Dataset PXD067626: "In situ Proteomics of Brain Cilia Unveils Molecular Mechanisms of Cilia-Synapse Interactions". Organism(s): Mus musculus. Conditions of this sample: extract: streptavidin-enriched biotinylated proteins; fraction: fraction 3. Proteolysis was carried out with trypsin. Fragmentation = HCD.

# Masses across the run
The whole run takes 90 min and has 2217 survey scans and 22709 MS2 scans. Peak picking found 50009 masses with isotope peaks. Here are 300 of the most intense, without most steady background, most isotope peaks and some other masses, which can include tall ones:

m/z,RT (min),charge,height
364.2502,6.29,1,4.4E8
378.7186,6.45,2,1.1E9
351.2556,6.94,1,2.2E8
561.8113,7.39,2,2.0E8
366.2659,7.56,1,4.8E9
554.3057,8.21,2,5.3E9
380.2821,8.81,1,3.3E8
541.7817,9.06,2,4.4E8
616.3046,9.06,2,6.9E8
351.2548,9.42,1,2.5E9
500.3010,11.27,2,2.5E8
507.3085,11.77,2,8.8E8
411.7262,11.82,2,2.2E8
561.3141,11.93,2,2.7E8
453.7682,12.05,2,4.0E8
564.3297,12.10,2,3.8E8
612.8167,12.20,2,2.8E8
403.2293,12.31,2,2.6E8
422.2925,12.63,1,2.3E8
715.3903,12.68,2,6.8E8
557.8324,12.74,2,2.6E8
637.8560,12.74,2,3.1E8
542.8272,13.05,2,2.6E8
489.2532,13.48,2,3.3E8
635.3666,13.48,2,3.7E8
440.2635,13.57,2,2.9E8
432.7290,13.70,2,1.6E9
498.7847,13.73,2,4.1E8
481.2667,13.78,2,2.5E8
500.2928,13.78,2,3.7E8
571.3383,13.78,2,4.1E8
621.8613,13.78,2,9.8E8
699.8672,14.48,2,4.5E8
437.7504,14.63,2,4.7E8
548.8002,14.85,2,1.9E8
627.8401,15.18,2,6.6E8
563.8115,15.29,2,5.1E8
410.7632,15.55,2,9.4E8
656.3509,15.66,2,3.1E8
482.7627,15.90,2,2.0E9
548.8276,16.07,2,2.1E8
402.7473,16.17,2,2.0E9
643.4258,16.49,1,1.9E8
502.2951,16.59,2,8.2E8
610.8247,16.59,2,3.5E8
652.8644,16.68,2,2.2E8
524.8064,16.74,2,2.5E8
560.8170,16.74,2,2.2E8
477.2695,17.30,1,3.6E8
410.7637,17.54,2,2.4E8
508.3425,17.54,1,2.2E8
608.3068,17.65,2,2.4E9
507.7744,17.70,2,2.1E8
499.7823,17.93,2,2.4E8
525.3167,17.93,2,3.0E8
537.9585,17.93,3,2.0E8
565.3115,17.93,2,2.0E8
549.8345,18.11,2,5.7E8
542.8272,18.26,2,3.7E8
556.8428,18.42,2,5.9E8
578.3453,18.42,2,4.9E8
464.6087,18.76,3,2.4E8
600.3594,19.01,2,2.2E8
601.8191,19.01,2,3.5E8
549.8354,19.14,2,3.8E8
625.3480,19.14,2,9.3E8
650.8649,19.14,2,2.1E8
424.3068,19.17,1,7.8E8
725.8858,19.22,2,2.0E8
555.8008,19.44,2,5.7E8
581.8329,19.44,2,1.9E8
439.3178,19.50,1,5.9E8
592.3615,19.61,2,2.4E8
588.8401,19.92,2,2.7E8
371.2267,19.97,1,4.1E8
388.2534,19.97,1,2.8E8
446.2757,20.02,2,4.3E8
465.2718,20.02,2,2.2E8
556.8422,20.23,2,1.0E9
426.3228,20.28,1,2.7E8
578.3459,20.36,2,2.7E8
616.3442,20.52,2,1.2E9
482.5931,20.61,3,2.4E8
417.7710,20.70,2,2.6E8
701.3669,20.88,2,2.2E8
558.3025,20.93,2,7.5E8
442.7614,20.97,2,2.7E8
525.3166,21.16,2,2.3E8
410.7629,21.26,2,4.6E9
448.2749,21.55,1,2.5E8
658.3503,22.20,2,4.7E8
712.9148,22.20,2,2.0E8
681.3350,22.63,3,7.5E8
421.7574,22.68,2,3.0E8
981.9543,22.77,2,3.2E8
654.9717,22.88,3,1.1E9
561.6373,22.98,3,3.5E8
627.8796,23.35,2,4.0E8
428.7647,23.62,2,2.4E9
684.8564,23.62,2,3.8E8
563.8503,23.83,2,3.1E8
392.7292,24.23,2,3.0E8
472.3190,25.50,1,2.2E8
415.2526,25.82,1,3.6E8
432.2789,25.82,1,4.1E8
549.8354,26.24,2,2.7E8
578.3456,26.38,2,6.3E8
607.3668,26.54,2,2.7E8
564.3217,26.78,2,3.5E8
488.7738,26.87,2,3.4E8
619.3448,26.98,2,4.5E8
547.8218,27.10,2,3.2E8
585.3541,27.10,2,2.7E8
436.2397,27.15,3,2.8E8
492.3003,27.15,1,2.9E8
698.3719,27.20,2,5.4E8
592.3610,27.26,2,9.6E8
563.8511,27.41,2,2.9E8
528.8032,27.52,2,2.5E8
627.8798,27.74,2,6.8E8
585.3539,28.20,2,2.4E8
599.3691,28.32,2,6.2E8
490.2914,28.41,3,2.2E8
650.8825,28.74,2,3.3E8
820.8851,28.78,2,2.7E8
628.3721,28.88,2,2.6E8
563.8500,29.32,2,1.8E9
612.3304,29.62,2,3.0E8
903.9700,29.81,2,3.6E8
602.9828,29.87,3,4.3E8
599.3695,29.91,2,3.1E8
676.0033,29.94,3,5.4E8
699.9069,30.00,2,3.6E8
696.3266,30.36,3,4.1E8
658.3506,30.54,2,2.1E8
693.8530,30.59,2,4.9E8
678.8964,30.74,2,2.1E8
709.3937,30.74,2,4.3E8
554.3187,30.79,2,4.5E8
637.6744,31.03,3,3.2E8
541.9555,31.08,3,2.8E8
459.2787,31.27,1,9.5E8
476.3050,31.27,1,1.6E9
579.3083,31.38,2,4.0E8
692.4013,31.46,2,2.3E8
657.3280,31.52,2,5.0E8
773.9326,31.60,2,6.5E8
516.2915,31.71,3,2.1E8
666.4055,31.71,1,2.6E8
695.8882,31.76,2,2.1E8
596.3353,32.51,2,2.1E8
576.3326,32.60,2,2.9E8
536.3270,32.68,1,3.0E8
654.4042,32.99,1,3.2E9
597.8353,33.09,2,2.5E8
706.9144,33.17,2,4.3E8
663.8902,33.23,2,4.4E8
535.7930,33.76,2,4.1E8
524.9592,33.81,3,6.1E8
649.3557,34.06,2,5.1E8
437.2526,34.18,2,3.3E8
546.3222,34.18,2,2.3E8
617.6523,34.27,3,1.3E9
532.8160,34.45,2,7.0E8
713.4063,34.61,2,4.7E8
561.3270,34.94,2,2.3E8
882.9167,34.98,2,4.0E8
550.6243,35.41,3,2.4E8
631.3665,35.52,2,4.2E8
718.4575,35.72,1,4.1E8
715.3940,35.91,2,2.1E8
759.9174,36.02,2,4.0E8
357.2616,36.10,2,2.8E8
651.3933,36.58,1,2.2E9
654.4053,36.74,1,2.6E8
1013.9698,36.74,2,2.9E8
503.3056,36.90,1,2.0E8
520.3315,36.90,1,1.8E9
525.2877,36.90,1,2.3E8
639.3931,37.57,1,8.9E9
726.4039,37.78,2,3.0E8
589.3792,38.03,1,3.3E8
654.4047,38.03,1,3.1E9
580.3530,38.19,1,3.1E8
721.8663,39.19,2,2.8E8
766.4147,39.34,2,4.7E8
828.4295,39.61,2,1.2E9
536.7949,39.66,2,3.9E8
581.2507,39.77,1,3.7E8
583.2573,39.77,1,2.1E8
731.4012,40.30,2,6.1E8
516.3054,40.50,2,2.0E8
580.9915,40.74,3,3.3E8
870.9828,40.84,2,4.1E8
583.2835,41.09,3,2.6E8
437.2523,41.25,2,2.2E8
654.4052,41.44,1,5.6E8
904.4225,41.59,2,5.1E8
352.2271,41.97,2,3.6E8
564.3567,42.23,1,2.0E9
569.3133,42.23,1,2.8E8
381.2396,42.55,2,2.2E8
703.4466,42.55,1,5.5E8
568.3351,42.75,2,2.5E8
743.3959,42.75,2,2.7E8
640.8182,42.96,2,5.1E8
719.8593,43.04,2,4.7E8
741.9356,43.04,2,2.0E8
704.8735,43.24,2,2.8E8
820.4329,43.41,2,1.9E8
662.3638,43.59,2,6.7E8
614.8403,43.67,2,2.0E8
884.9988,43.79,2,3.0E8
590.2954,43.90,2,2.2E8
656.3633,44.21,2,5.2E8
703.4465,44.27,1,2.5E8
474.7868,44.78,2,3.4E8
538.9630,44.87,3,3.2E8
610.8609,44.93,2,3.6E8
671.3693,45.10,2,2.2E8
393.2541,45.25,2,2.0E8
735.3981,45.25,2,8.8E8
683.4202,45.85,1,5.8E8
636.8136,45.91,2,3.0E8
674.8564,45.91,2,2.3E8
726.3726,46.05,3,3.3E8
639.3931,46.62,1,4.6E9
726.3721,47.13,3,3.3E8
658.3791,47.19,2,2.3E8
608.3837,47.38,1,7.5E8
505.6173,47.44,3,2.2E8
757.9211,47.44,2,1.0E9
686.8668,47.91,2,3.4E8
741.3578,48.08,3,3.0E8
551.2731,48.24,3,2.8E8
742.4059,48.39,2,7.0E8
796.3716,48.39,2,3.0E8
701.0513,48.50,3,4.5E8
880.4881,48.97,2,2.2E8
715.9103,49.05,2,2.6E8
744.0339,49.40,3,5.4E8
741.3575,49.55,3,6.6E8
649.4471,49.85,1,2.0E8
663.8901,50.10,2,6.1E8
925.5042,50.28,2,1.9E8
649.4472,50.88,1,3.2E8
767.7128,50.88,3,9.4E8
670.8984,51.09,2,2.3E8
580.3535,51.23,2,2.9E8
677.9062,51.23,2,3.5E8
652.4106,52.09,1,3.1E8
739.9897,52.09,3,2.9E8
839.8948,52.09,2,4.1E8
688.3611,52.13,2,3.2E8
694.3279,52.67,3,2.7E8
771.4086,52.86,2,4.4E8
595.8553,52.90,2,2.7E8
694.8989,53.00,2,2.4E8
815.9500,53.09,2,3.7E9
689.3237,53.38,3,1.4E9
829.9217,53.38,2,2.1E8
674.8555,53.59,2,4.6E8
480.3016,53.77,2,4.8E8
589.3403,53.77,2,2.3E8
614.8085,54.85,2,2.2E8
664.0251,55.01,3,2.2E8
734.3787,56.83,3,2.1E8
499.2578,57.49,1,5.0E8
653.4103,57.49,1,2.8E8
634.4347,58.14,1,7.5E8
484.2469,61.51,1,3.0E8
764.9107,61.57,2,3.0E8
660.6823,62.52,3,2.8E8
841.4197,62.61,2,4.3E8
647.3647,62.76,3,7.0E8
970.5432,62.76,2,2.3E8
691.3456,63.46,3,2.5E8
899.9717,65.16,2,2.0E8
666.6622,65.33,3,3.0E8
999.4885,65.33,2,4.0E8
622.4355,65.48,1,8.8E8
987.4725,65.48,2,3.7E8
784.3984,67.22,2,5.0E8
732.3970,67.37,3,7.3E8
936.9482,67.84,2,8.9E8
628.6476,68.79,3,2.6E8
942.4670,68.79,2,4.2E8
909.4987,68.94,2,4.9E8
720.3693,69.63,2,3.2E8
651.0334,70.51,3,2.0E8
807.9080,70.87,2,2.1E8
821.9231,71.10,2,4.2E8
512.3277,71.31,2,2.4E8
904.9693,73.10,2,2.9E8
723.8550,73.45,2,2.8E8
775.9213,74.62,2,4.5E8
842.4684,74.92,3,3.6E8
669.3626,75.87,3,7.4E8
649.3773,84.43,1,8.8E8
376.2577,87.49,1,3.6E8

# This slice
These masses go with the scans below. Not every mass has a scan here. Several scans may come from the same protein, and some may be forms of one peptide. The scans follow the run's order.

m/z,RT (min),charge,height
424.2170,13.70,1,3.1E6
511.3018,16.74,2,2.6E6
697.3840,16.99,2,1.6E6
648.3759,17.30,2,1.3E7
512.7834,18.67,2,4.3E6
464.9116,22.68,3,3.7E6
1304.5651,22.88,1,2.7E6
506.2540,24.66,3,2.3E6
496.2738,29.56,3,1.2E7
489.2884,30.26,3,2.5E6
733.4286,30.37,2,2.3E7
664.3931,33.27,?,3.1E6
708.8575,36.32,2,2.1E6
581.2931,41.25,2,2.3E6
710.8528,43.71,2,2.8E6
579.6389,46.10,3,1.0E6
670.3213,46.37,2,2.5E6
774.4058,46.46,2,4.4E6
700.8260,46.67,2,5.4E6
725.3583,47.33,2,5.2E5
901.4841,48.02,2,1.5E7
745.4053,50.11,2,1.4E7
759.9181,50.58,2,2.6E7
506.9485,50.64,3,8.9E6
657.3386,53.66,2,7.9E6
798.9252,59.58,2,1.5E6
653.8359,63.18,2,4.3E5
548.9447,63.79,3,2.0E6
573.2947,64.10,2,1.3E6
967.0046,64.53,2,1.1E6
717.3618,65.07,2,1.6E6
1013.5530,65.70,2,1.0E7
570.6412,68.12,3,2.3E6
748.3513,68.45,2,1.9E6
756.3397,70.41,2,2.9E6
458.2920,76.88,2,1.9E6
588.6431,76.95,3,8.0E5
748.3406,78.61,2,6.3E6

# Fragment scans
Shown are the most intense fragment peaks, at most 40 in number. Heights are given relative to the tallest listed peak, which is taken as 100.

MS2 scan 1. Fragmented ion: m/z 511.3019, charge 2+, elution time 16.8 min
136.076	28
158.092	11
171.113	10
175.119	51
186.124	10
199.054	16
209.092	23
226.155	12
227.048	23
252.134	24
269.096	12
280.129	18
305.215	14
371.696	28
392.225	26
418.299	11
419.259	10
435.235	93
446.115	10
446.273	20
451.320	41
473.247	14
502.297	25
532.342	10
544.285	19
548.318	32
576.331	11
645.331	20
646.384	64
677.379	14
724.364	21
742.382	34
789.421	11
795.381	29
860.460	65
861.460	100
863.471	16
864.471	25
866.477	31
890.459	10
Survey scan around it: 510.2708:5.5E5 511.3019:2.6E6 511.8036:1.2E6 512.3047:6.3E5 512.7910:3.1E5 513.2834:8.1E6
Best candidate: (tmtpro)-AAETLGR
Confidence: 30%
Protein: Maestro heat-like repeat-containing protein family member 1 (Mroh1, E0CZ22), if the peptide is right
Identified fragments: {"y1": 175.119, "y4": 446.273, "b3": 576.331, "b4": 677.379, "y1-17": 158.092, "prec-18^2": 502.297, "cleaved tag": 305.215}

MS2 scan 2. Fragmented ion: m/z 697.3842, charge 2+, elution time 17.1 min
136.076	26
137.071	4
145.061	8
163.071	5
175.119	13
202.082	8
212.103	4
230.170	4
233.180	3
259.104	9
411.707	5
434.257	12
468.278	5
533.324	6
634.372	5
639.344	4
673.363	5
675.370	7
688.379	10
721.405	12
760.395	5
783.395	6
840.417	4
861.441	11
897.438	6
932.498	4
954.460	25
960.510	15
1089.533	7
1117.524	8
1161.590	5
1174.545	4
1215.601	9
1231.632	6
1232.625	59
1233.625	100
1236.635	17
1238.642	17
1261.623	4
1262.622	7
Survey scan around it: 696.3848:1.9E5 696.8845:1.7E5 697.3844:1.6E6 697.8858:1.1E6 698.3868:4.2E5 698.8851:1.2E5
Best candidate: (tmtpro)-EVTSPNSTVR
Confidence: 99%
Protein: Transformation/transcription domain-associated protein (Trrap, A0A1D5RLL4)
Identified fragments: {"y1": 175.119, "y6": 673.363, "y7": 760.395, "y8": 861.441, "y9": 960.510, "b1": 434.257, "b2": 533.324, "b3": 634.372, "b4": 721.405, "b6": 932.498, "prec-18^2": 688.379}

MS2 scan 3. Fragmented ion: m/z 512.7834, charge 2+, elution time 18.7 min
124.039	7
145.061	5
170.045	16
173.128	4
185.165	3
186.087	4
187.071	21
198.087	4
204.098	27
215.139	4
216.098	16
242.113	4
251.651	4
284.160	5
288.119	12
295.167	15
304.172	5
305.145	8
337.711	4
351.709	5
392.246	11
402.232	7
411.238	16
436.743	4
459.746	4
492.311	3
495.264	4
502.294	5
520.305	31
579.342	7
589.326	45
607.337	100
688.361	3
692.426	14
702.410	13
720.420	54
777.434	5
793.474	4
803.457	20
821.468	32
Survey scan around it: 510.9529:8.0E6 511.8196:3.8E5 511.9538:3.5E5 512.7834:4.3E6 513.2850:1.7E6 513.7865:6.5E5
Best candidate: (tmtpro)-SQSLTNA
Confidence: 98%
Protein: Synapsin-2 (Syn2, Q64332) (or a close relative)
Identified fragments: {"y2": 204.098, "y3": 305.145, "b1": 392.246, "b2": 520.305, "b3": 607.337, "b4": 720.420, "b5": 821.468, "y2-18": 186.087, "y2-17": 187.071, "y3-17": 288.119, "b2-18": 502.294, "b3-18": 589.326, "b4-18": 702.410, "b5-18": 803.457, "a2": 492.311, "a3": 579.342, "a4": 692.426, "a5": 793.474, "QS-18 internal": 198.087, "LT internal": 215.139, "QS internal": 216.098}

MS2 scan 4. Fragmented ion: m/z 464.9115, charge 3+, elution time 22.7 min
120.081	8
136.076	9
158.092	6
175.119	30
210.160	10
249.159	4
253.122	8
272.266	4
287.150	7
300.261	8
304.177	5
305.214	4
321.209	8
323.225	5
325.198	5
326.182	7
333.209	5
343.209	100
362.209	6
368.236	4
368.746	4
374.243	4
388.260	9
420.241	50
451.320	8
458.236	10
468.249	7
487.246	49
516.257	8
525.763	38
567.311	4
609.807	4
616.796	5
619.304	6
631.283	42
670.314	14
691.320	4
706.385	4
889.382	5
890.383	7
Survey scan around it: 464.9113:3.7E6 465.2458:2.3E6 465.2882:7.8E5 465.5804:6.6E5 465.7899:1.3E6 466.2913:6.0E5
Best candidate: (tmtpro)-N(deam)FRPDDPAR
Confidence: 99%
Protein: Dynamin-1 (Dnm1, P39053)
Identified fragments: {"y1": 175.119, "y3": 343.209, "y4": 458.236, "y6": 670.314, "y8^2": 487.246, "b1": 420.241, "b2": 567.311, "b3^2": 362.209, "b5^2": 468.249, "b6^2": 525.763, "b8^2": 609.807, "y1-17": 158.092, "y3-18": 325.198, "y3-17": 326.182, "b3-17": 706.385, "FR internal": 304.177, "FRPD internal": 516.257, "F immonium": 120.081, "cleaved tag": 305.214}

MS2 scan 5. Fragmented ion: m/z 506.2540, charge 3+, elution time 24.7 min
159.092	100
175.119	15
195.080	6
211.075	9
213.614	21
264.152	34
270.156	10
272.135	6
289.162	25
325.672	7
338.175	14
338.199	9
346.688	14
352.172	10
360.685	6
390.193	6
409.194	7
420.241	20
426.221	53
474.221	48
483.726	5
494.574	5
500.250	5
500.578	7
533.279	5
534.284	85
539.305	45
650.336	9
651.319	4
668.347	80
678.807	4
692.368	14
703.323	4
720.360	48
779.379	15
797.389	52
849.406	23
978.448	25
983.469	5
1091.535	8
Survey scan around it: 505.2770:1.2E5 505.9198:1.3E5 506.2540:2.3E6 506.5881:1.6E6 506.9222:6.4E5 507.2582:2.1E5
Best candidate: (tmtpro)-DNWEELHNR
Confidence: 99%
Protein: Puromycin-sensitive aminopeptidase (Npepps, Q11011)
Identified fragments: {"y1": 175.119, "y2": 289.162, "y3": 426.221, "y3^2": 213.614, "y4": 539.305, "y4^2": 270.156, "y5": 668.347, "y6": 797.389, "y7": 983.469, "b1": 420.241, "b2": 534.284, "b3": 720.360, "b4": 849.406, "b5": 978.448, "b6": 1091.535, "y2-17": 272.135, "y3-17": 409.194, "y5-18": 650.336, "y5-17": 651.319, "y5-18^2": 325.672, "y6-18": 779.379, "y6-18^2": 390.193, "y7-17^2": 483.726, "a3": 692.368, "prec-18^3": 500.250, "prec-17^3": 500.578, "W immonium": 159.092}

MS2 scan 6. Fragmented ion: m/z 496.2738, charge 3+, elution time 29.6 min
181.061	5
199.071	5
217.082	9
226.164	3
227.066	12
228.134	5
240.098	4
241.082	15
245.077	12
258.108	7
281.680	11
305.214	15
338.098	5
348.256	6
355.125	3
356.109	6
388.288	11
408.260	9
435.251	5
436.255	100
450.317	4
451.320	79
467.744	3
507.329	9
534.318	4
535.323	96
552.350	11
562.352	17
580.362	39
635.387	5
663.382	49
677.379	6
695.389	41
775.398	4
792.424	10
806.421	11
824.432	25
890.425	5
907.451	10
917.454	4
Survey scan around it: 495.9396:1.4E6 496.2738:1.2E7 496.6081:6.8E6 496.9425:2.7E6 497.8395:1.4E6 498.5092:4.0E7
Best candidate: (tmtpro)-MVQEDEK(tmtpro)
Confidence: 99%
Protein: Rho guanine nucleotide exchange factor 9 (Arhgef9, Q3UTH8)
Identified fragments: {"y1": 451.320, "y1^2": 226.164, "y2": 580.362, "y3": 695.389, "y4": 824.432, "b1": 436.255, "b2": 535.323, "b3": 663.382, "b4": 792.424, "b5": 907.451, "y2-18": 562.352, "y2-18^2": 281.680, "y3-18": 677.379, "y4-18": 806.421, "y5-18^2": 467.744, "b4-17": 775.398, "b5-17": 890.425, "a1": 408.260, "a2": 507.329, "a3": 635.387, "ED-28 internal": 217.082, "ED-18 internal": 227.066, "VQ internal": 228.134, "QE-18 internal": 240.098, "ED internal": 245.077, "QE internal": 258.108, "cleaved tag": 305.214}

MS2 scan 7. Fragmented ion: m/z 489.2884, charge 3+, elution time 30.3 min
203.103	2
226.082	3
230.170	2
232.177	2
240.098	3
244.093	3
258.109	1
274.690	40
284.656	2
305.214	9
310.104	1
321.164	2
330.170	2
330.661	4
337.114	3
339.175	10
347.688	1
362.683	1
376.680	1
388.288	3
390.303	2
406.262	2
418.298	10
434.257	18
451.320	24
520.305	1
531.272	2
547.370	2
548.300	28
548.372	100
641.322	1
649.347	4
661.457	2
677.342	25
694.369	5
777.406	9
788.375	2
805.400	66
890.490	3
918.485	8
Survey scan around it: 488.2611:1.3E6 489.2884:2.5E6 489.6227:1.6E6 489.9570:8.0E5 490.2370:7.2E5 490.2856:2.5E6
Best candidate: (tmtpro)-ENEQIPK(tmtpro)
Confidence: 99%
Protein: N-chimaerin (Chn1, Q91V57)
Identified fragments: {"y1": 451.320, "y2": 548.372, "y2^2": 274.690, "y3": 661.457, "b1": 434.257, "b2": 548.300, "b3": 677.342, "b4": 805.400, "b5": 918.485, "b2-17": 531.272, "b4-17": 788.375, "a1": 406.262, "a2": 520.305, "a3": 649.347, "a4": 777.406, "a5": 890.490, "NE-18 internal": 226.082, "EQ-18 internal": 240.098, "NE internal": 244.093, "EQ internal": 258.109, "cleaved tag": 305.214}

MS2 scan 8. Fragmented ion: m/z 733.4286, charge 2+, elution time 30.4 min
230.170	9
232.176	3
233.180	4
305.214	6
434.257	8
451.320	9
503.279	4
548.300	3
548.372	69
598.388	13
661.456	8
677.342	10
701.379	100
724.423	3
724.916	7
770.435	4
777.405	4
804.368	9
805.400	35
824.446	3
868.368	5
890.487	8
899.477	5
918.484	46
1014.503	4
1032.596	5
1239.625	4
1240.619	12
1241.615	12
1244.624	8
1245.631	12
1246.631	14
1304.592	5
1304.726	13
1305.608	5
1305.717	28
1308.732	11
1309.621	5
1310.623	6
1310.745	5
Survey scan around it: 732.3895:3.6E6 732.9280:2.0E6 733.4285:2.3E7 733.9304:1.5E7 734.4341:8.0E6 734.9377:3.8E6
Same neutral mass as scan 7, in a different charge state and at about the same time. Shared peaks include that scan's b1, b2, b3, b4, b5, y1, y2 and y3.
Best candidate: (tmtpro)-ENEQIPK(tmtpro)
Confidence: 99%
Protein: N-chimaerin (Chn1, Q91V57)
Identified fragments: {"y1": 451.320, "y2": 548.372, "y3": 661.456, "y6": 1032.596, "b1": 434.257, "b2": 548.300, "b3": 677.342, "b4": 805.400, "b5": 918.484, "a4": 777.405, "a5": 890.487, "prec-18^2": 724.423, "prec-17^2": 724.916, "cleaved tag": 305.214}

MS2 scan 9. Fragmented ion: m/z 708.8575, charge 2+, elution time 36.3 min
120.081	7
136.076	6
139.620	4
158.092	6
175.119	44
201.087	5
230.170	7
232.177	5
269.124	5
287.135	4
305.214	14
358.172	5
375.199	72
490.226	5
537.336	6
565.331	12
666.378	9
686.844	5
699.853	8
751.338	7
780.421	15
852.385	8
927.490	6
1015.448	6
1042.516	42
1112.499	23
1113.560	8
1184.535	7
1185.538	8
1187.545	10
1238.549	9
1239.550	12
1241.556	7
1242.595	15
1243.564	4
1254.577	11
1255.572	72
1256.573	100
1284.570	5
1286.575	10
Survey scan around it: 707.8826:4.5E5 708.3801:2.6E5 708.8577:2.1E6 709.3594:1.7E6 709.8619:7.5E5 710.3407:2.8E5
Best candidate: (tmtpro)-PYTNFDAER
Confidence: 99%
Protein: Annexin A2 (Anxa2, P07356)
Identified fragments: {"y1": 175.119, "y3": 375.199, "y4": 490.226, "y6": 751.338, "y7": 852.385, "y8": 1015.448, "b2": 565.331, "b3": 666.378, "b4": 780.421, "b5": 927.490, "b6": 1042.516, "b7": 1113.560, "b8": 1242.595, "y1-17": 158.092, "y2-17": 287.135, "y3-17": 358.172, "a2": 537.336, "prec-18^2": 699.853, "AE internal": 201.087, "F immonium": 120.081, "Y immonium": 136.076, "cleaved tag": 305.214}

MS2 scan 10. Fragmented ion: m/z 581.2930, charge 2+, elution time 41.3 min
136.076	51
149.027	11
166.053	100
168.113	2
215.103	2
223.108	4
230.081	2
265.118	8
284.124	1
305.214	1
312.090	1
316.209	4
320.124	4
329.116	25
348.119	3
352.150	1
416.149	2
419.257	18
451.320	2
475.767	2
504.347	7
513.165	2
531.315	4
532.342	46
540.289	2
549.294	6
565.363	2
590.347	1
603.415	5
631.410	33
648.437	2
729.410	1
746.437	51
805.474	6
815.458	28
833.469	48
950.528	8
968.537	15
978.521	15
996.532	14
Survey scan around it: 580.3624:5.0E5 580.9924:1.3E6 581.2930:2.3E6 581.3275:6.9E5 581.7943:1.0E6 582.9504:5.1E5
Best candidate: (tmtpro)-NLVDSYM(ox)
Confidence: 99%
Protein: Dynamin-1 (Dnm1, P39053) (or a close relative)
Identified fragments: {"y1": 166.053, "y2": 329.116, "y3": 416.149, "b1": 419.257, "b2": 532.342, "b3": 631.410, "b4": 746.437, "b5": 833.469, "b6": 996.532, "y2-64": 265.118, "y3-64": 352.150, "y4-18": 513.165, "b4-17": 729.410, "b5-18": 815.458, "b6-18": 978.521, "a2": 504.347, "a3": 603.415, "a5": 805.474, "a6": 968.537, "prec-64^2": 549.294, "VD internal": 215.103, "Y immonium": 136.076, "cleaved tag": 305.214}

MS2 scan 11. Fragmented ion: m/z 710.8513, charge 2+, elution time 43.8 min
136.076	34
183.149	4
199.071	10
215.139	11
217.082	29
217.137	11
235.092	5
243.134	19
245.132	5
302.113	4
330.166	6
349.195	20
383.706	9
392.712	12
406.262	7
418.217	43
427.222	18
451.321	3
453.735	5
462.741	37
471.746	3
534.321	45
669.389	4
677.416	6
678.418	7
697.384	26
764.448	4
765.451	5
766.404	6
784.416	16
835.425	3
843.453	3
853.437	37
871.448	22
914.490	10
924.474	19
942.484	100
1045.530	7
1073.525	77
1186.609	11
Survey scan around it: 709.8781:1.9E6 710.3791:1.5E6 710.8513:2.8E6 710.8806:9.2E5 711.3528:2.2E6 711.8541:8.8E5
Best candidate: (tmtpro)-TQYSSAMLES
Confidence: 99%
Protein: Puromycin-sensitive aminopeptidase (Npepps, Q11011)
Identified fragments: {"y2": 235.092, "b1": 406.262, "b2": 534.321, "b3": 697.384, "b4": 784.416, "b5": 871.448, "b6": 942.484, "b7": 1073.525, "b8": 1186.609, "y2-18": 217.082, "y3-18": 330.166, "b4-18": 766.404, "b5-18": 853.437, "b6-18": 924.474, "a3": 669.389, "a5": 843.453, "a6": 914.490, "a7": 1045.530, "LE-28 internal": 215.139, "ML-28 internal": 217.137, "LE internal": 243.134, "ML internal": 245.132, "Y immonium": 136.076}

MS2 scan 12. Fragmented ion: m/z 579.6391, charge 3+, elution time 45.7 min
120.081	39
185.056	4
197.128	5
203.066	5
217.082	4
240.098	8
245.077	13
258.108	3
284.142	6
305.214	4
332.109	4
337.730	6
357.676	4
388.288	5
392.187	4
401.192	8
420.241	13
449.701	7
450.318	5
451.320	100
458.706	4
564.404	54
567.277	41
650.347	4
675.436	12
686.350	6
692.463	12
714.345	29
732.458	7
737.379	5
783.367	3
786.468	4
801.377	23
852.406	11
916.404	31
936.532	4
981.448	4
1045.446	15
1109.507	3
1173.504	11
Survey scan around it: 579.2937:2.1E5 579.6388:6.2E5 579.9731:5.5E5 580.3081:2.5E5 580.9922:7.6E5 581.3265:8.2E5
Best candidate: (tmtpro)-DM(ox)FSDEQLK(tmtpro)
Confidence: 99%
Protein: Rho guanine nucleotide exchange factor 9 (Arhgef9, Q3UTH8)
Identified fragments: {"y1": 451.320, "y2": 564.404, "y3": 692.463, "y5": 936.532, "b1": 420.241, "b2": 567.277, "b3": 714.345, "b4": 801.377, "b5": 916.404, "b6": 1045.446, "b7": 1173.504, "y3-17": 675.436, "b3-64": 650.347, "b4-64": 737.379, "b4-18": 783.367, "b5-64": 852.406, "b6-64": 981.448, "b7-64": 1109.507, "a3": 686.350, "SD-18 internal": 185.056, "SD internal": 203.066, "DE-28 internal": 217.082, "EQ-18 internal": 240.098, "DE internal": 245.077, "EQ internal": 258.108, "SDE internal": 332.109, "F immonium": 120.081, "cleaved tag": 305.214}

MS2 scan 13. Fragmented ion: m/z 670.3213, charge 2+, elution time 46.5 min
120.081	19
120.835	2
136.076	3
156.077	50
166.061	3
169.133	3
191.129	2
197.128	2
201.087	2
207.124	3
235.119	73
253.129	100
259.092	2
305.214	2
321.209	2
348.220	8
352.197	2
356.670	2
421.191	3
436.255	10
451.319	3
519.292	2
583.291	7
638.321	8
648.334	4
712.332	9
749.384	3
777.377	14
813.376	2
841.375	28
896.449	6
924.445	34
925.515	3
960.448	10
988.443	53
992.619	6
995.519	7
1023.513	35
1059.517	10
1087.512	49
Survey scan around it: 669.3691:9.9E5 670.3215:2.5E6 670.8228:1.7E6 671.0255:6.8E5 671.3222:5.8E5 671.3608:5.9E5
Best candidate: (tmtpro)-MM(ox)EEFVPH
Confidence: 95%
Protein: Nck-associated protein 1 (Nckap1, P28660)
Identified fragments: {"y1": 156.077, "y2": 253.129, "y3": 352.197, "b1": 436.255, "b2": 583.291, "b3": 712.332, "b4": 841.375, "b5": 988.443, "b6": 1087.512, "y2-18": 235.119, "b2-64": 519.292, "b3-64": 648.334, "b4-64": 777.377, "b5-64": 924.445, "b6-64": 1023.513, "a4": 813.376, "a5": 960.448, "a6": 1059.517, "prec-64^2": 638.321, "VP-28 internal": 169.133, "VP internal": 197.128, "EE internal": 259.092, "F immonium": 120.081, "cleaved tag": 305.214}

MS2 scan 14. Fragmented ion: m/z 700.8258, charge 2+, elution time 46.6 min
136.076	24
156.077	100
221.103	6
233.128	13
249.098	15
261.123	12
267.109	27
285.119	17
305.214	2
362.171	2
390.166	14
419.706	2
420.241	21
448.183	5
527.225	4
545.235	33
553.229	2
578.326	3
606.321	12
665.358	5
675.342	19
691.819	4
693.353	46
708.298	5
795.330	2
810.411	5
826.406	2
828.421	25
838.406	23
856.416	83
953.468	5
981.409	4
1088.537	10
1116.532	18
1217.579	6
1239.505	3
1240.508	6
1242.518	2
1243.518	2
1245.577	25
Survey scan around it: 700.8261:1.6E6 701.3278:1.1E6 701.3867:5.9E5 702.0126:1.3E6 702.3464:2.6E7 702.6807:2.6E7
Best candidate: (tmtpro)-DWSYPYEH
Confidence: 99%
Protein: Atlastin-2 (Atl2, Q6PA06)
Identified fragments: {"y1": 156.077, "y2": 285.119, "y3": 448.183, "y4": 545.235, "y5": 708.298, "y6": 795.330, "y7": 981.409, "b1": 420.241, "b2": 606.321, "b3": 693.353, "b4": 856.416, "b5": 953.468, "b6": 1116.532, "b7": 1245.577, "y2-18": 267.109, "y4-18": 527.225, "b3-18": 675.342, "b4-18": 838.406, "a2": 578.326, "a3": 665.358, "a4": 828.421, "a6": 1088.537, "a7": 1217.579, "prec-18^2": 691.819, "YP-28 internal": 233.128, "YP internal": 261.123, "PYE internal": 390.166, "YPYE internal": 553.229, "Y immonium": 136.076, "cleaved tag": 305.214}

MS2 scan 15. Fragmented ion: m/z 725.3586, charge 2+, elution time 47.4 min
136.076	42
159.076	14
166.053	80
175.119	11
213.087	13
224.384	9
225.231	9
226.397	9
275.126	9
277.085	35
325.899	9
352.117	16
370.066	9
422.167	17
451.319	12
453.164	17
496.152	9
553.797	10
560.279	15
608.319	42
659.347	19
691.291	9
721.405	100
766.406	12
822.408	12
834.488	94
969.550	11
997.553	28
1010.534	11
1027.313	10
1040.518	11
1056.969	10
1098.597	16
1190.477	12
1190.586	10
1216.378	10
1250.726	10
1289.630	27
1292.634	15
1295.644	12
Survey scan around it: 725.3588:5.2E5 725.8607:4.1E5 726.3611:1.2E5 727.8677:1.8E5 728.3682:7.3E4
Best candidate: (tmtpro)-SSELIYTGEM(ox)
Confidence: 99%
Protein: Rho guanine nucleotide exchange factor 9 (Arhgef9, Q3UTH8)
Identified fragments: {"y1": 166.053, "y3": 352.117, "y4": 453.164, "b3": 608.319, "b4": 721.405, "b5": 834.488, "b6": 997.553, "b7": 1098.597, "y2-18": 277.085, "a6": 969.550, "TG internal": 159.076, "Y immonium": 136.076}

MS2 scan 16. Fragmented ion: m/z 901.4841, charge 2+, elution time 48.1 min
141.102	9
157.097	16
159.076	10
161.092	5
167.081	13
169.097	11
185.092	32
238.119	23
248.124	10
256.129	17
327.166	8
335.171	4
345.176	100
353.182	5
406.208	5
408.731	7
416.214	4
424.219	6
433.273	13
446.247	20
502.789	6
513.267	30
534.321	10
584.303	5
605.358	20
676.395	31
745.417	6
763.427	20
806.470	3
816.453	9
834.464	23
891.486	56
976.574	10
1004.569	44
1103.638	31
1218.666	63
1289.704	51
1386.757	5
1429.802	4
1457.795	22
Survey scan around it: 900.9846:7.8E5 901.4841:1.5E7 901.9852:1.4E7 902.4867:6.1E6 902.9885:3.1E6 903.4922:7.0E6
Best candidate: (tmtpro)-QTAASAGLVDAPAPSAA
Confidence: 99%
Protein: Synapsin-2 (Syn2, Q64332)
Identified fragments: {"y2": 161.092, "y3": 248.124, "y4": 345.176, "y5": 416.214, "y6": 513.267, "y7": 584.303, "b1": 433.273, "b2": 534.321, "b3": 605.358, "b4": 676.395, "b5": 763.427, "b6": 834.464, "b7": 891.486, "b8": 1004.569, "b9": 1103.638, "b10": 1218.666, "b11": 1289.704, "b12": 1386.757, "b13": 1457.795, "y4-18": 327.166, "b5-18": 745.417, "b6-18": 816.453, "a6": 806.470, "a8": 976.574, "a13": 1429.802, "AP-28 internal": 141.102, "PS-28 internal": 157.097, "AS internal": 159.076, "PS-18 internal": 167.081, "AP internal": 169.097, "PS internal": 185.092, "APS-18 internal": 238.119, "APS internal": 256.129, "PAPS internal": 353.182, "PAPSA internal": 424.219}

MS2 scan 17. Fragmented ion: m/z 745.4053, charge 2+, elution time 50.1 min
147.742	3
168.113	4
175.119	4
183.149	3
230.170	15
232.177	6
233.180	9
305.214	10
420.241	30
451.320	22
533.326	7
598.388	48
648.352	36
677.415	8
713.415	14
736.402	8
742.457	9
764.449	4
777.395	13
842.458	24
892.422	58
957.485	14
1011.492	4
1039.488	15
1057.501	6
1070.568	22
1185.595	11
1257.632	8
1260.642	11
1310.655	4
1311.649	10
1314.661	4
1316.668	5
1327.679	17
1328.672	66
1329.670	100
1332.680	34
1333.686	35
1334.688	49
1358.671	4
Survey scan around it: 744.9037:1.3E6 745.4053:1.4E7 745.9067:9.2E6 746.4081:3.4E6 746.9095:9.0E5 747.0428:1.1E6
Best candidate: (tmtpro)-DIDEDFK(tmtpro)
Confidence: 99%
Protein: Atlastin-2 (Atl2, Q6PA06)
Identified fragments: {"y1": 451.320, "y2": 598.388, "y3": 713.415, "y4": 842.458, "y5": 957.485, "y6": 1070.568, "b1": 420.241, "b2": 533.326, "b3": 648.352, "b4": 777.395, "b5": 892.422, "b6": 1039.488, "a6": 1011.492, "prec-18^2": 736.402, "cleaved tag": 305.214}

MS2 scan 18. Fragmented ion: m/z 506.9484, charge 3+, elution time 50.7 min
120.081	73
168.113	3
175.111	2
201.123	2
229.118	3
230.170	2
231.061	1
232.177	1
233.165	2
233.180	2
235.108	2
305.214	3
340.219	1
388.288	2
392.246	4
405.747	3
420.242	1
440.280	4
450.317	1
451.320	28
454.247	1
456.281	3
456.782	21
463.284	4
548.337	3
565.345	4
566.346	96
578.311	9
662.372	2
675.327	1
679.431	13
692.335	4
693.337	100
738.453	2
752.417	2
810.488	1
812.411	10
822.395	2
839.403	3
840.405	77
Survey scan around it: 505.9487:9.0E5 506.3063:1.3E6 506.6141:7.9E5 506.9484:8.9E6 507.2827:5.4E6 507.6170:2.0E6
Best candidate: (tmtpro)-SADDFIDK(tmtpro)
Confidence: 99%
Protein: Nck-associated protein 1 (Nckap1, P28660)
Identified fragments: {"y1": 451.320, "y2": 566.346, "y3": 679.431, "y3^2": 340.219, "b1": 392.246, "b2": 463.284, "b3": 578.311, "b4": 693.337, "b5": 840.405, "y2-18": 548.337, "b4-18": 675.327, "b5-18": 822.395, "a5": 812.411, "ID-28 internal": 201.123, "ID internal": 229.118, "DD internal": 231.061, "F immonium": 120.081, "cleaved tag": 305.214}

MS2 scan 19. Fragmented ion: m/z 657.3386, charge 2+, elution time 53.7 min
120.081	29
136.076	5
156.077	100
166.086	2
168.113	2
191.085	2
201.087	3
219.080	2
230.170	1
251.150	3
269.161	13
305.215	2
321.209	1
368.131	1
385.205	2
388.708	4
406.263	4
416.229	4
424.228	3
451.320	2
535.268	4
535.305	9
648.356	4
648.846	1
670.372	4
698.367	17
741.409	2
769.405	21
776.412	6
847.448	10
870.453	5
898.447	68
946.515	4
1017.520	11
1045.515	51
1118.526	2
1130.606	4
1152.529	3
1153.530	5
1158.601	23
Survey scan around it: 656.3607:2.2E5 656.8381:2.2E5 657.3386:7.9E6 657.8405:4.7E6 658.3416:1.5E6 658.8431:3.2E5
Best candidate: (tmtpro)-TEYAEFLH
Confidence: 99%
Protein: Dynamin-1 (Dnm1, P39053) (or a close relative)
Identified fragments: {"y1": 156.077, "y2": 269.161, "y3": 416.229, "b1": 406.263, "b2": 535.305, "b3": 698.367, "b4": 769.405, "b5": 898.447, "b6": 1045.515, "b7": 1158.601, "y2-18": 251.150, "a3": 670.372, "a4": 741.409, "a5": 870.453, "a6": 1017.520, "a7": 1130.606, "AE internal": 201.087, "F immonium": 120.081, "Y immonium": 136.076, "cleaved tag": 305.215}

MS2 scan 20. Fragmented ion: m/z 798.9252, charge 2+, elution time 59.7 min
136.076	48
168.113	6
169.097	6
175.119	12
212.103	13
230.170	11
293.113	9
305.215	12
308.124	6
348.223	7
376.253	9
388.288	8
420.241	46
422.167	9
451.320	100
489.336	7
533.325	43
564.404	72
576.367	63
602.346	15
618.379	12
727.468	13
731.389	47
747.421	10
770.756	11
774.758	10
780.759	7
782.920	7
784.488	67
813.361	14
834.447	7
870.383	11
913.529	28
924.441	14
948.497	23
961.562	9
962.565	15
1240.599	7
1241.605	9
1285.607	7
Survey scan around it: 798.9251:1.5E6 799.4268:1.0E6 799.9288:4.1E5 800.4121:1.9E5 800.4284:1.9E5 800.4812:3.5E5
Best candidate: (tmtpro)-DIC(triox)EGYLK(tmtpro)
Confidence: 90%
Protein: Rho guanine nucleotide exchange factor 9 (Arhgef9, Q3UTH8)
Identified fragments: {"y1": 451.320, "y2": 564.404, "y3": 727.468, "y4": 784.488, "y5": 913.529, "b1": 420.241, "b2": 533.325, "b4": 813.361, "b5": 870.383, "Y immonium": 136.076, "cleaved tag": 305.215}

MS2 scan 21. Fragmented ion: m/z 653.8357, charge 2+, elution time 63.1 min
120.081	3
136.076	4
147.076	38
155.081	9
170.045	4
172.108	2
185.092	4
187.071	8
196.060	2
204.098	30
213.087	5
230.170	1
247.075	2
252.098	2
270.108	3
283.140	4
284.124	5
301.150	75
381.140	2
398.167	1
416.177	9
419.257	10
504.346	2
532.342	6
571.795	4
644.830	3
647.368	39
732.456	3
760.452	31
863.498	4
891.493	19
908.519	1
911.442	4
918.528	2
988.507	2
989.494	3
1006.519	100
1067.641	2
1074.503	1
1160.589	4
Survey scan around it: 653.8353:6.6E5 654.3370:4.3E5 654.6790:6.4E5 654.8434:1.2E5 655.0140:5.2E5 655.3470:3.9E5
Best candidate: (tmtpro)-NLDLMDPGQ
Confidence: 99%
Protein: cAMP-dependent protein kinase type II-alpha regulatory subunit (Prkar2a, P12367)
Identified fragments: {"y1": 147.076, "y2": 204.098, "y3": 301.150, "y4": 416.177, "b1": 419.257, "b2": 532.342, "b3": 647.368, "b4": 760.452, "b5": 891.493, "b6": 1006.519, "b8": 1160.589, "y2-17": 187.071, "y3-18": 283.140, "y3-17": 284.124, "y4-18": 398.167, "b6-18": 988.507, "b6-17": 989.494, "a2": 504.346, "a4": 732.456, "a5": 863.498, "prec-18^2": 644.830, "PG internal": 155.081, "DP-28 internal": 185.092, "DP internal": 213.087, "MD internal": 247.075, "DPG internal": 270.108}

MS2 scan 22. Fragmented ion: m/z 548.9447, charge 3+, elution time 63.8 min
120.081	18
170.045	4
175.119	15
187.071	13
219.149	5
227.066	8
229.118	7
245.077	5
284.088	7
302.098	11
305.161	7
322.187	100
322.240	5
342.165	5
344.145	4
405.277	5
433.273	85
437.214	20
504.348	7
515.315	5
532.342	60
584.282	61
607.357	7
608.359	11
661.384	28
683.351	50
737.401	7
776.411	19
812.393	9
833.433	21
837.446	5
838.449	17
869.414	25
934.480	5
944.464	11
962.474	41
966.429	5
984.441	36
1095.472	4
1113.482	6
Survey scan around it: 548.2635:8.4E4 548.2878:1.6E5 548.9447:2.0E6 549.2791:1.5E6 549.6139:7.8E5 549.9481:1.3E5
Best candidate: (tmtpro)-QVEDGEVFDFR
Confidence: 99%
Protein: Nck-associated protein 1 (Nckap1, P28660)
Identified fragments: {"y1": 175.119, "y2": 322.187, "y3": 437.214, "y4": 584.282, "y5": 683.351, "y6": 812.393, "y7": 869.414, "y8": 984.441, "y9": 1113.482, "b1": 433.273, "b2": 532.342, "b3": 661.384, "b4": 776.411, "b5": 833.433, "b6": 962.474, "y2-17": 305.161, "y8-18": 966.429, "y9-18": 1095.472, "b2-17": 515.315, "b6-18": 944.464, "a1": 405.277, "a2": 504.348, "a6": 934.480, "GE internal": 187.071, "ED-18 internal": 227.066, "VE internal": 229.118, "ED internal": 245.077, "EDG-18 internal": 284.088, "EDG internal": 302.098, "VED internal": 344.145, "F immonium": 120.081}

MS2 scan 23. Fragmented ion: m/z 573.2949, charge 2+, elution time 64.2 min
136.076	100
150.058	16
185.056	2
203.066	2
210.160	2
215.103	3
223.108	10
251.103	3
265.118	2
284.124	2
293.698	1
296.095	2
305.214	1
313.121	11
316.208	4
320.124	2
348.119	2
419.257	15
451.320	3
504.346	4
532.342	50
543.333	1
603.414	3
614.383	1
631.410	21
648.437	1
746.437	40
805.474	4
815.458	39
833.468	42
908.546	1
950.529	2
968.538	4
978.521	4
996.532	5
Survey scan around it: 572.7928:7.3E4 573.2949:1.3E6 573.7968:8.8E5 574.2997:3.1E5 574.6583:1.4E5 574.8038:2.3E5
Relative to scan 10, the neutral mass is about 16.00 Da lighter. Shared peaks include that scan's b1, b2, b3, b4, b5 and b6. Shifted by that mass: scan 10's y1 to 150.058, y2 to 313.121.
Best candidate: (tmtpro)-NLVDSYM
Confidence: 99%
Protein: Dynamin-1 (Dnm1, P39053) (or a close relative)
Identified fragments: {"y1": 150.058, "y2": 313.121, "b1": 419.257, "b2": 532.342, "b3": 631.410, "b4": 746.437, "b5": 833.468, "b6": 996.532, "b3-17": 614.383, "b5-18": 815.458, "b6-18": 978.521, "a2": 504.346, "a3": 603.414, "a5": 805.474, "a6": 968.538, "DS-18 internal": 185.056, "DS internal": 203.066, "VD internal": 215.103, "SY-28 internal": 223.108, "SY internal": 251.103, "Y immonium": 136.076, "cleaved tag": 305.214}

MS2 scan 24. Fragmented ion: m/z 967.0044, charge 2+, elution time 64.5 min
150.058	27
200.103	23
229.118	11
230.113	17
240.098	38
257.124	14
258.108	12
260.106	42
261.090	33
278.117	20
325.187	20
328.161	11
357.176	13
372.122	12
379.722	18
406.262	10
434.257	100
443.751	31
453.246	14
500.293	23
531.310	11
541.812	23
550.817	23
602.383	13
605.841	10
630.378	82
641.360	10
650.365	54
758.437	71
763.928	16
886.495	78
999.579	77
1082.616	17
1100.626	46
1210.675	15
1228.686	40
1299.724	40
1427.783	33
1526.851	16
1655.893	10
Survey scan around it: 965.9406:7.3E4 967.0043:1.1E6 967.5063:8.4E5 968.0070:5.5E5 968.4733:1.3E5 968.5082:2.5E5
Best candidate: (tmtpro)-EPVQQLTQAQVEQM
Confidence: 99%
Protein: Spermidine synthase (Srm, Q64674)
Identified fragments: {"y1": 150.058, "y2": 278.117, "b1": 434.257, "b2": 531.310, "b3": 630.378, "b4": 758.437, "b5": 886.495, "b6": 999.579, "b7": 1100.626, "b8": 1228.686, "b9": 1299.724, "b10": 1427.783, "b11": 1526.851, "b12": 1655.893, "y2-18": 260.106, "y2-17": 261.090, "b7-18": 1082.616, "b8-18": 1210.675, "a1": 406.262, "a3": 602.383, "QA internal": 200.103, "VE internal": 229.118, "TQ internal": 230.113, "EQ-18 internal": 240.098, "QQ internal": 257.124, "EQ internal": 258.108, "PVQ internal": 325.187, "QAQ internal": 328.161, "QVE internal": 357.176, "PVQQ internal": 453.246}

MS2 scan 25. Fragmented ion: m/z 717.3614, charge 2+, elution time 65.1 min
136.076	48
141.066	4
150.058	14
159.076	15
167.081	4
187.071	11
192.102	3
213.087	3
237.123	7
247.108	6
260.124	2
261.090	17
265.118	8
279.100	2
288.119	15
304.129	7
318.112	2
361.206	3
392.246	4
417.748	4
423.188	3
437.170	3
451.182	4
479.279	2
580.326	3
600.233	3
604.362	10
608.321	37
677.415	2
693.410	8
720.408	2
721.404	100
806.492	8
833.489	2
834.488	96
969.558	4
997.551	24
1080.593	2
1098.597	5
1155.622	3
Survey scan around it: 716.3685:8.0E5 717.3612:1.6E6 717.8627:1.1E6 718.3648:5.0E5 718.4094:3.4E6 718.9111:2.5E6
Against scan 15, this peptide measures about 15.99 Da lighter. The peaks in common include scan 15's b3, b4, b5, b6 and b7. Shifted by that mass: scan 15's y1 to 150.058, y4 to 437.170.
Best candidate: (tmtpro)-SSELIYTGEM
Confidence: 99%
Protein: Rho guanine nucleotide exchange factor 9 (Arhgef9, Q3UTH8)
Identified fragments: {"y1": 150.058, "y2": 279.100, "y4": 437.170, "y5": 600.233, "b1": 392.246, "b2": 479.279, "b3": 608.321, "b4": 721.404, "b5": 834.488, "b6": 997.551, "b7": 1098.597, "b8": 1155.622, "y2-18": 261.090, "y3-18": 318.112, "b7-18": 1080.593, "a3": 580.326, "a4": 693.410, "a5": 806.492, "a6": 969.558, "TG-18 internal": 141.066, "TG internal": 159.076, "GE internal": 187.071, "YT-28 internal": 237.123, "YT-18 internal": 247.108, "YT internal": 265.118, "TGE internal": 288.119, "YTGE internal": 451.182, "Y immonium": 136.076}

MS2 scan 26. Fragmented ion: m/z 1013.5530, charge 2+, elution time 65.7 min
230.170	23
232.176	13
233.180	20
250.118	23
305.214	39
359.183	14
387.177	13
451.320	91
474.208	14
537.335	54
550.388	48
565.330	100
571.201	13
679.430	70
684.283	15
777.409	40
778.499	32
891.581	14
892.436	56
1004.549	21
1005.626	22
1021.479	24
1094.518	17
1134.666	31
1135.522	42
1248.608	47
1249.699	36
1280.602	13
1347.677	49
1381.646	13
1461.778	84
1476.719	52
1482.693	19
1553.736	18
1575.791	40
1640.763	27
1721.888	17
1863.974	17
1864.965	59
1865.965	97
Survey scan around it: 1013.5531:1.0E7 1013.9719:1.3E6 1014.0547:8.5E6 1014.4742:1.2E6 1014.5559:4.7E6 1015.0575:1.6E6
Best candidate: (tmtpro)-PYPDDENLVEVK(tmtpro)
Confidence: 99%
Protein: Puromycin-sensitive aminopeptidase (Npepps, Q11011)
Identified fragments: {"y1": 451.320, "y2": 550.388, "y3": 679.430, "y4": 778.499, "y5": 891.581, "y6": 1005.626, "y7": 1134.666, "y8": 1249.699, "y10": 1461.778, "b2": 565.330, "b4": 777.409, "b5": 892.436, "b6": 1021.479, "b7": 1135.522, "b8": 1248.608, "b9": 1347.677, "b10": 1476.719, "b11": 1575.791, "a2": 537.335, "prec-18^2": 1004.549, "PDDEN internal": 571.201, "PDDENL internal": 684.283, "cleaved tag": 305.214}

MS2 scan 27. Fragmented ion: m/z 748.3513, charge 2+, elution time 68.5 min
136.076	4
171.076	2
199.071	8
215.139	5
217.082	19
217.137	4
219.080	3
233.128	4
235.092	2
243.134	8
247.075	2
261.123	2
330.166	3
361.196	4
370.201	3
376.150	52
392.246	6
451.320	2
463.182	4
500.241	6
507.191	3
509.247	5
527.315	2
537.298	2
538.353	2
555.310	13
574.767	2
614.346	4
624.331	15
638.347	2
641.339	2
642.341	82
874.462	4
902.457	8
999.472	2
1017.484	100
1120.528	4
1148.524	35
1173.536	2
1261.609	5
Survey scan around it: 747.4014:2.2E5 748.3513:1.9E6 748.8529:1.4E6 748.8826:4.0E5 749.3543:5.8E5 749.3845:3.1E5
Best candidate: (tmtpro)-SYSPYDMLES
Confidence: 99%
Protein: Annexin A2 (Anxa2, P07356)
Identified fragments: {"y2": 235.092, "b1": 392.246, "b2": 555.310, "b3": 642.341, "b5": 902.457, "b6": 1017.484, "b7": 1148.524, "b8": 1261.609, "y2-18": 217.082, "y3-18": 330.166, "b2-18": 537.298, "b3-18": 624.331, "b6-18": 999.472, "a2": 527.315, "a3": 614.346, "a5": 874.462, "a7": 1120.528, "LE-28 internal": 215.139, "DM-28 internal": 219.080, "PY-28 internal": 233.128, "LE internal": 243.134, "DM internal": 247.075, "PY internal": 261.123, "PYD internal": 376.150, "SPYD internal": 463.182, "PYDM internal": 507.191, "Y immonium": 136.076}

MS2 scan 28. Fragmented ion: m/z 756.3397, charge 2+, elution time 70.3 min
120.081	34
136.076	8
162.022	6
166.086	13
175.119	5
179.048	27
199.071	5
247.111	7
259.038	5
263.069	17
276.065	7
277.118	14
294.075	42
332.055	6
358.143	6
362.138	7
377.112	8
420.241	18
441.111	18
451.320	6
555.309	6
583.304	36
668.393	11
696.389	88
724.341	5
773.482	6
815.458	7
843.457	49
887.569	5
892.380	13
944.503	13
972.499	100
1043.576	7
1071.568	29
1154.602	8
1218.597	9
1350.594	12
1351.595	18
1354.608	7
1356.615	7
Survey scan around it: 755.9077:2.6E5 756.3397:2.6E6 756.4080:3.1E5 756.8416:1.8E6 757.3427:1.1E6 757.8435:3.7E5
Best candidate: (tmtpro)-DYIFEVM(ox)DC(cam)
Confidence: 99%
Protein: Synapsin-2 (Syn2, Q64332)
Identified fragments: {"y1": 179.048, "y2": 294.075, "y3": 441.111, "b1": 420.241, "b2": 583.304, "b3": 696.389, "b4": 843.457, "b5": 972.499, "b6": 1071.568, "b7": 1218.597, "y2-18": 276.065, "y3-64": 377.112, "b7-64": 1154.602, "a2": 555.309, "a3": 668.393, "a4": 815.458, "a5": 944.503, "a6": 1043.576, "prec-64^2": 724.341, "VM(ox) internal": 247.111, "M(ox)D internal": 263.069, "FE internal": 277.118, "VM(ox)D internal": 362.138, "F immonium": 120.081, "Y immonium": 136.076}

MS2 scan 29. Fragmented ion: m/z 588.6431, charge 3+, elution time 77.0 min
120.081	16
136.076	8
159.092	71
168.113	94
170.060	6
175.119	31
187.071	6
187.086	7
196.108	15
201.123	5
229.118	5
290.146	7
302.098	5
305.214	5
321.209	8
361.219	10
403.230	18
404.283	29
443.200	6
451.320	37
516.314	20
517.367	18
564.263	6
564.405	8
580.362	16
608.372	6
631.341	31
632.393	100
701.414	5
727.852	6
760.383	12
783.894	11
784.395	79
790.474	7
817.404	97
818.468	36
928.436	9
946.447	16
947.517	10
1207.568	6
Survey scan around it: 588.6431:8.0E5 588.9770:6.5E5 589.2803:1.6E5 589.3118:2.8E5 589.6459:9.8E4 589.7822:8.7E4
Best candidate: (tmtpro)-VLDWEGEDILDR
Confidence: 99%
Protein: Rho guanine nucleotide exchange factor 9 (Arhgef9, Q3UTH8)
Identified fragments: {"y1": 175.119, "y2": 290.146, "y3": 403.230, "y4": 516.314, "y5": 631.341, "y6": 760.383, "y7": 817.404, "y8": 946.447, "b1": 404.283, "b2": 517.367, "b3": 632.393, "b4": 818.468, "b5": 947.517, "y8-18": 928.436, "a4": 790.474, "EG internal": 187.071, "LD-28 internal": 201.123, "LD internal": 229.118, "GED internal": 302.098, "W immonium": 159.092, "cleaved tag": 305.214}

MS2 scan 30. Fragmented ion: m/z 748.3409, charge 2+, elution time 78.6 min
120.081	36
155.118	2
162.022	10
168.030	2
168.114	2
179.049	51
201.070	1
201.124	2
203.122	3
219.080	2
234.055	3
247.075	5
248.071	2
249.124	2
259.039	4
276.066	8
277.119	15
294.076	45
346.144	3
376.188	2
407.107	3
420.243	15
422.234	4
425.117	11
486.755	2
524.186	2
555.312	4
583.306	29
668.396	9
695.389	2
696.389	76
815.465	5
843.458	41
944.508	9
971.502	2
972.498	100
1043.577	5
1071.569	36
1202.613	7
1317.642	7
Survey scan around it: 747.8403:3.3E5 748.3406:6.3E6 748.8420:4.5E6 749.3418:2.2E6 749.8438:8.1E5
Relative to scan 28, the neutral mass is about 16.00 Da lighter. Shared peaks include that scan's b1, b2, b3, b4, b5, b6, y1 and y2. Moved by the same mass: that scan's b7 to 1202.613, y3 to 425.117.
Best candidate: (tmtpro)-DYIFEVMDC(cam)
Confidence: 99%
Protein: Synapsin-2 (Syn2, Q64332)
Identified fragments: {"y1": 179.049, "y2": 294.076, "y3": 425.117, "y4": 524.186, "b1": 420.243, "b2": 583.306, "b3": 696.389, "b4": 843.458, "b5": 972.498, "b6": 1071.569, "b7": 1202.613, "b8": 1317.642, "y2-18": 276.066, "y3-18": 407.107, "a2": 555.312, "a3": 668.396, "a4": 815.465, "a5": 944.508, "a6": 1043.577, "MD-28 internal": 219.080, "MD internal": 247.075, "FE-28 internal": 249.124, "FE internal": 277.119, "VMD internal": 346.144, "FEV internal": 376.188, "F immonium": 120.081}

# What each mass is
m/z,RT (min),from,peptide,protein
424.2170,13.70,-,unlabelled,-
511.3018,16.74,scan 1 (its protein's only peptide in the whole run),(tmtpro)-AAETLGR (only a guess),"Mroh1, if the peptide is right (rests on one peptide)"
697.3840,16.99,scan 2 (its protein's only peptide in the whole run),(tmtpro)-EVTSPNSTVR,Trrap (rests on one peptide)
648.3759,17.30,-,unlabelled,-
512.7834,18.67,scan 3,(tmtpro)-SQSLTNA,Syn2 (or a close relative)
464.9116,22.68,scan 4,(tmtpro)-N(deam)FRPDDPAR,Dnm1
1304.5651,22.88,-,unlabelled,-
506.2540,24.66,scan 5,(tmtpro)-DNWEELHNR,Npepps
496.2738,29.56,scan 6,(tmtpro)-MVQEDEK(tmtpro),Arhgef9
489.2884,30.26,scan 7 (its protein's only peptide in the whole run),(tmtpro)-ENEQIPK(tmtpro),Chn1 (rests on one peptide)
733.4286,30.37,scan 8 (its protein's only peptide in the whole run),(tmtpro)-ENEQIPK(tmtpro),Chn1 (rests on one peptide)
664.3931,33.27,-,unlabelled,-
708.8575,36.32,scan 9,(tmtpro)-PYTNFDAER,Anxa2
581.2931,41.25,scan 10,(tmtpro)-NLVDSYM(ox),Dnm1 (or a close relative)
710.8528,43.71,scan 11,(tmtpro)-TQYSSAMLES,Npepps
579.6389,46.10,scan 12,(tmtpro)-DM(ox)FSDEQLK(tmtpro),Arhgef9
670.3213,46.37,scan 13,(tmtpro)-MM(ox)EEFVPH,Nckap1
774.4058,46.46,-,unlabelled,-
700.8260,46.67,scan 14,(tmtpro)-DWSYPYEH,Atl2
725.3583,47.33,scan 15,(tmtpro)-SSELIYTGEM(ox),Arhgef9
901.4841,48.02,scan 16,(tmtpro)-QTAASAGLVDAPAPSAA,Syn2
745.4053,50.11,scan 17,(tmtpro)-DIDEDFK(tmtpro),Atl2
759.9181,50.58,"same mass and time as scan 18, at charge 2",(tmtpro)-SADDFIDK(tmtpro),Nckap1
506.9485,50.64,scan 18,(tmtpro)-SADDFIDK(tmtpro),Nckap1
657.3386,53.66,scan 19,(tmtpro)-TEYAEFLH,Dnm1 (or a close relative)
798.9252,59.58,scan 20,(tmtpro)-DIC(triox)EGYLK(tmtpro),Arhgef9
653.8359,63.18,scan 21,(tmtpro)-NLDLMDPGQ,Prkar2a
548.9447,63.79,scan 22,(tmtpro)-QVEDGEVFDFR,Nckap1
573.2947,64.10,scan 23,(tmtpro)-NLVDSYM,Dnm1 (or a close relative)
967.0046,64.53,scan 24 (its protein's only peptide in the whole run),(tmtpro)-EPVQQLTQAQVEQM,Srm (rests on one peptide)
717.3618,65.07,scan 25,(tmtpro)-SSELIYTGEM,Arhgef9
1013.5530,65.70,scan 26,(tmtpro)-PYPDDENLVEVK(tmtpro),Npepps
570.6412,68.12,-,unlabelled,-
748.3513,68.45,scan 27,(tmtpro)-SYSPYDMLES,Anxa2
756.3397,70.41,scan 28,(tmtpro)-DYIFEVM(ox)DC(cam),Syn2
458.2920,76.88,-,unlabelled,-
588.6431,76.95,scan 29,(tmtpro)-VLDWEGEDILDR,Arhgef9
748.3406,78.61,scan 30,(tmtpro)-DYIFEVMDC(cam),Syn2

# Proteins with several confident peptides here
- Scans 3, 16, 28 and 30: 3 peptides of Synapsin-2 (Syn2, Q64332). These scans cover residues 94-110, 383-391 and 544-550 of its 586 residues. 1 of the peptides could also come from a close relative.
- Scans 4, 10, 19 and 23: 3 peptides of Dynamin-1 (Dnm1, P39053). These scans cover residues 78-85, 316-324 and 664-670 of its 867 residues. 2 of the peptides could also come from a close relative.
- Scans 5, 11 and 26: 3 peptides of Puromycin-sensitive aminopeptidase (Npepps, Q11011). These scans cover residues 224-235, 592-601 and 834-842 of its 920 residues.
- Scans 6, 12, 15, 20, 25 and 29: 5 peptides of Rho guanine nucleotide exchange factor 9 (Arhgef9, Q3UTH8). These scans cover residues 124-131, 138-146, 304-325 and 426-432 of its 516 residues.
- Scans 9 and 27: 2 peptides of Annexin A2 (Anxa2, P07356). These scans cover residues 29-37 and 234-243 of its 339 residues.
- Scans 13, 18 and 22: 3 peptides of Nck-associated protein 1 (Nckap1, P28660). These scans cover residues 192-199, 396-403 and 474-484 of its 1128 residues.
- Scans 14 and 17: 2 peptides of Atlastin-2 (Atl2, Q6PA06). These scans cover residues 245-252 and 315-321 of its 583 residues.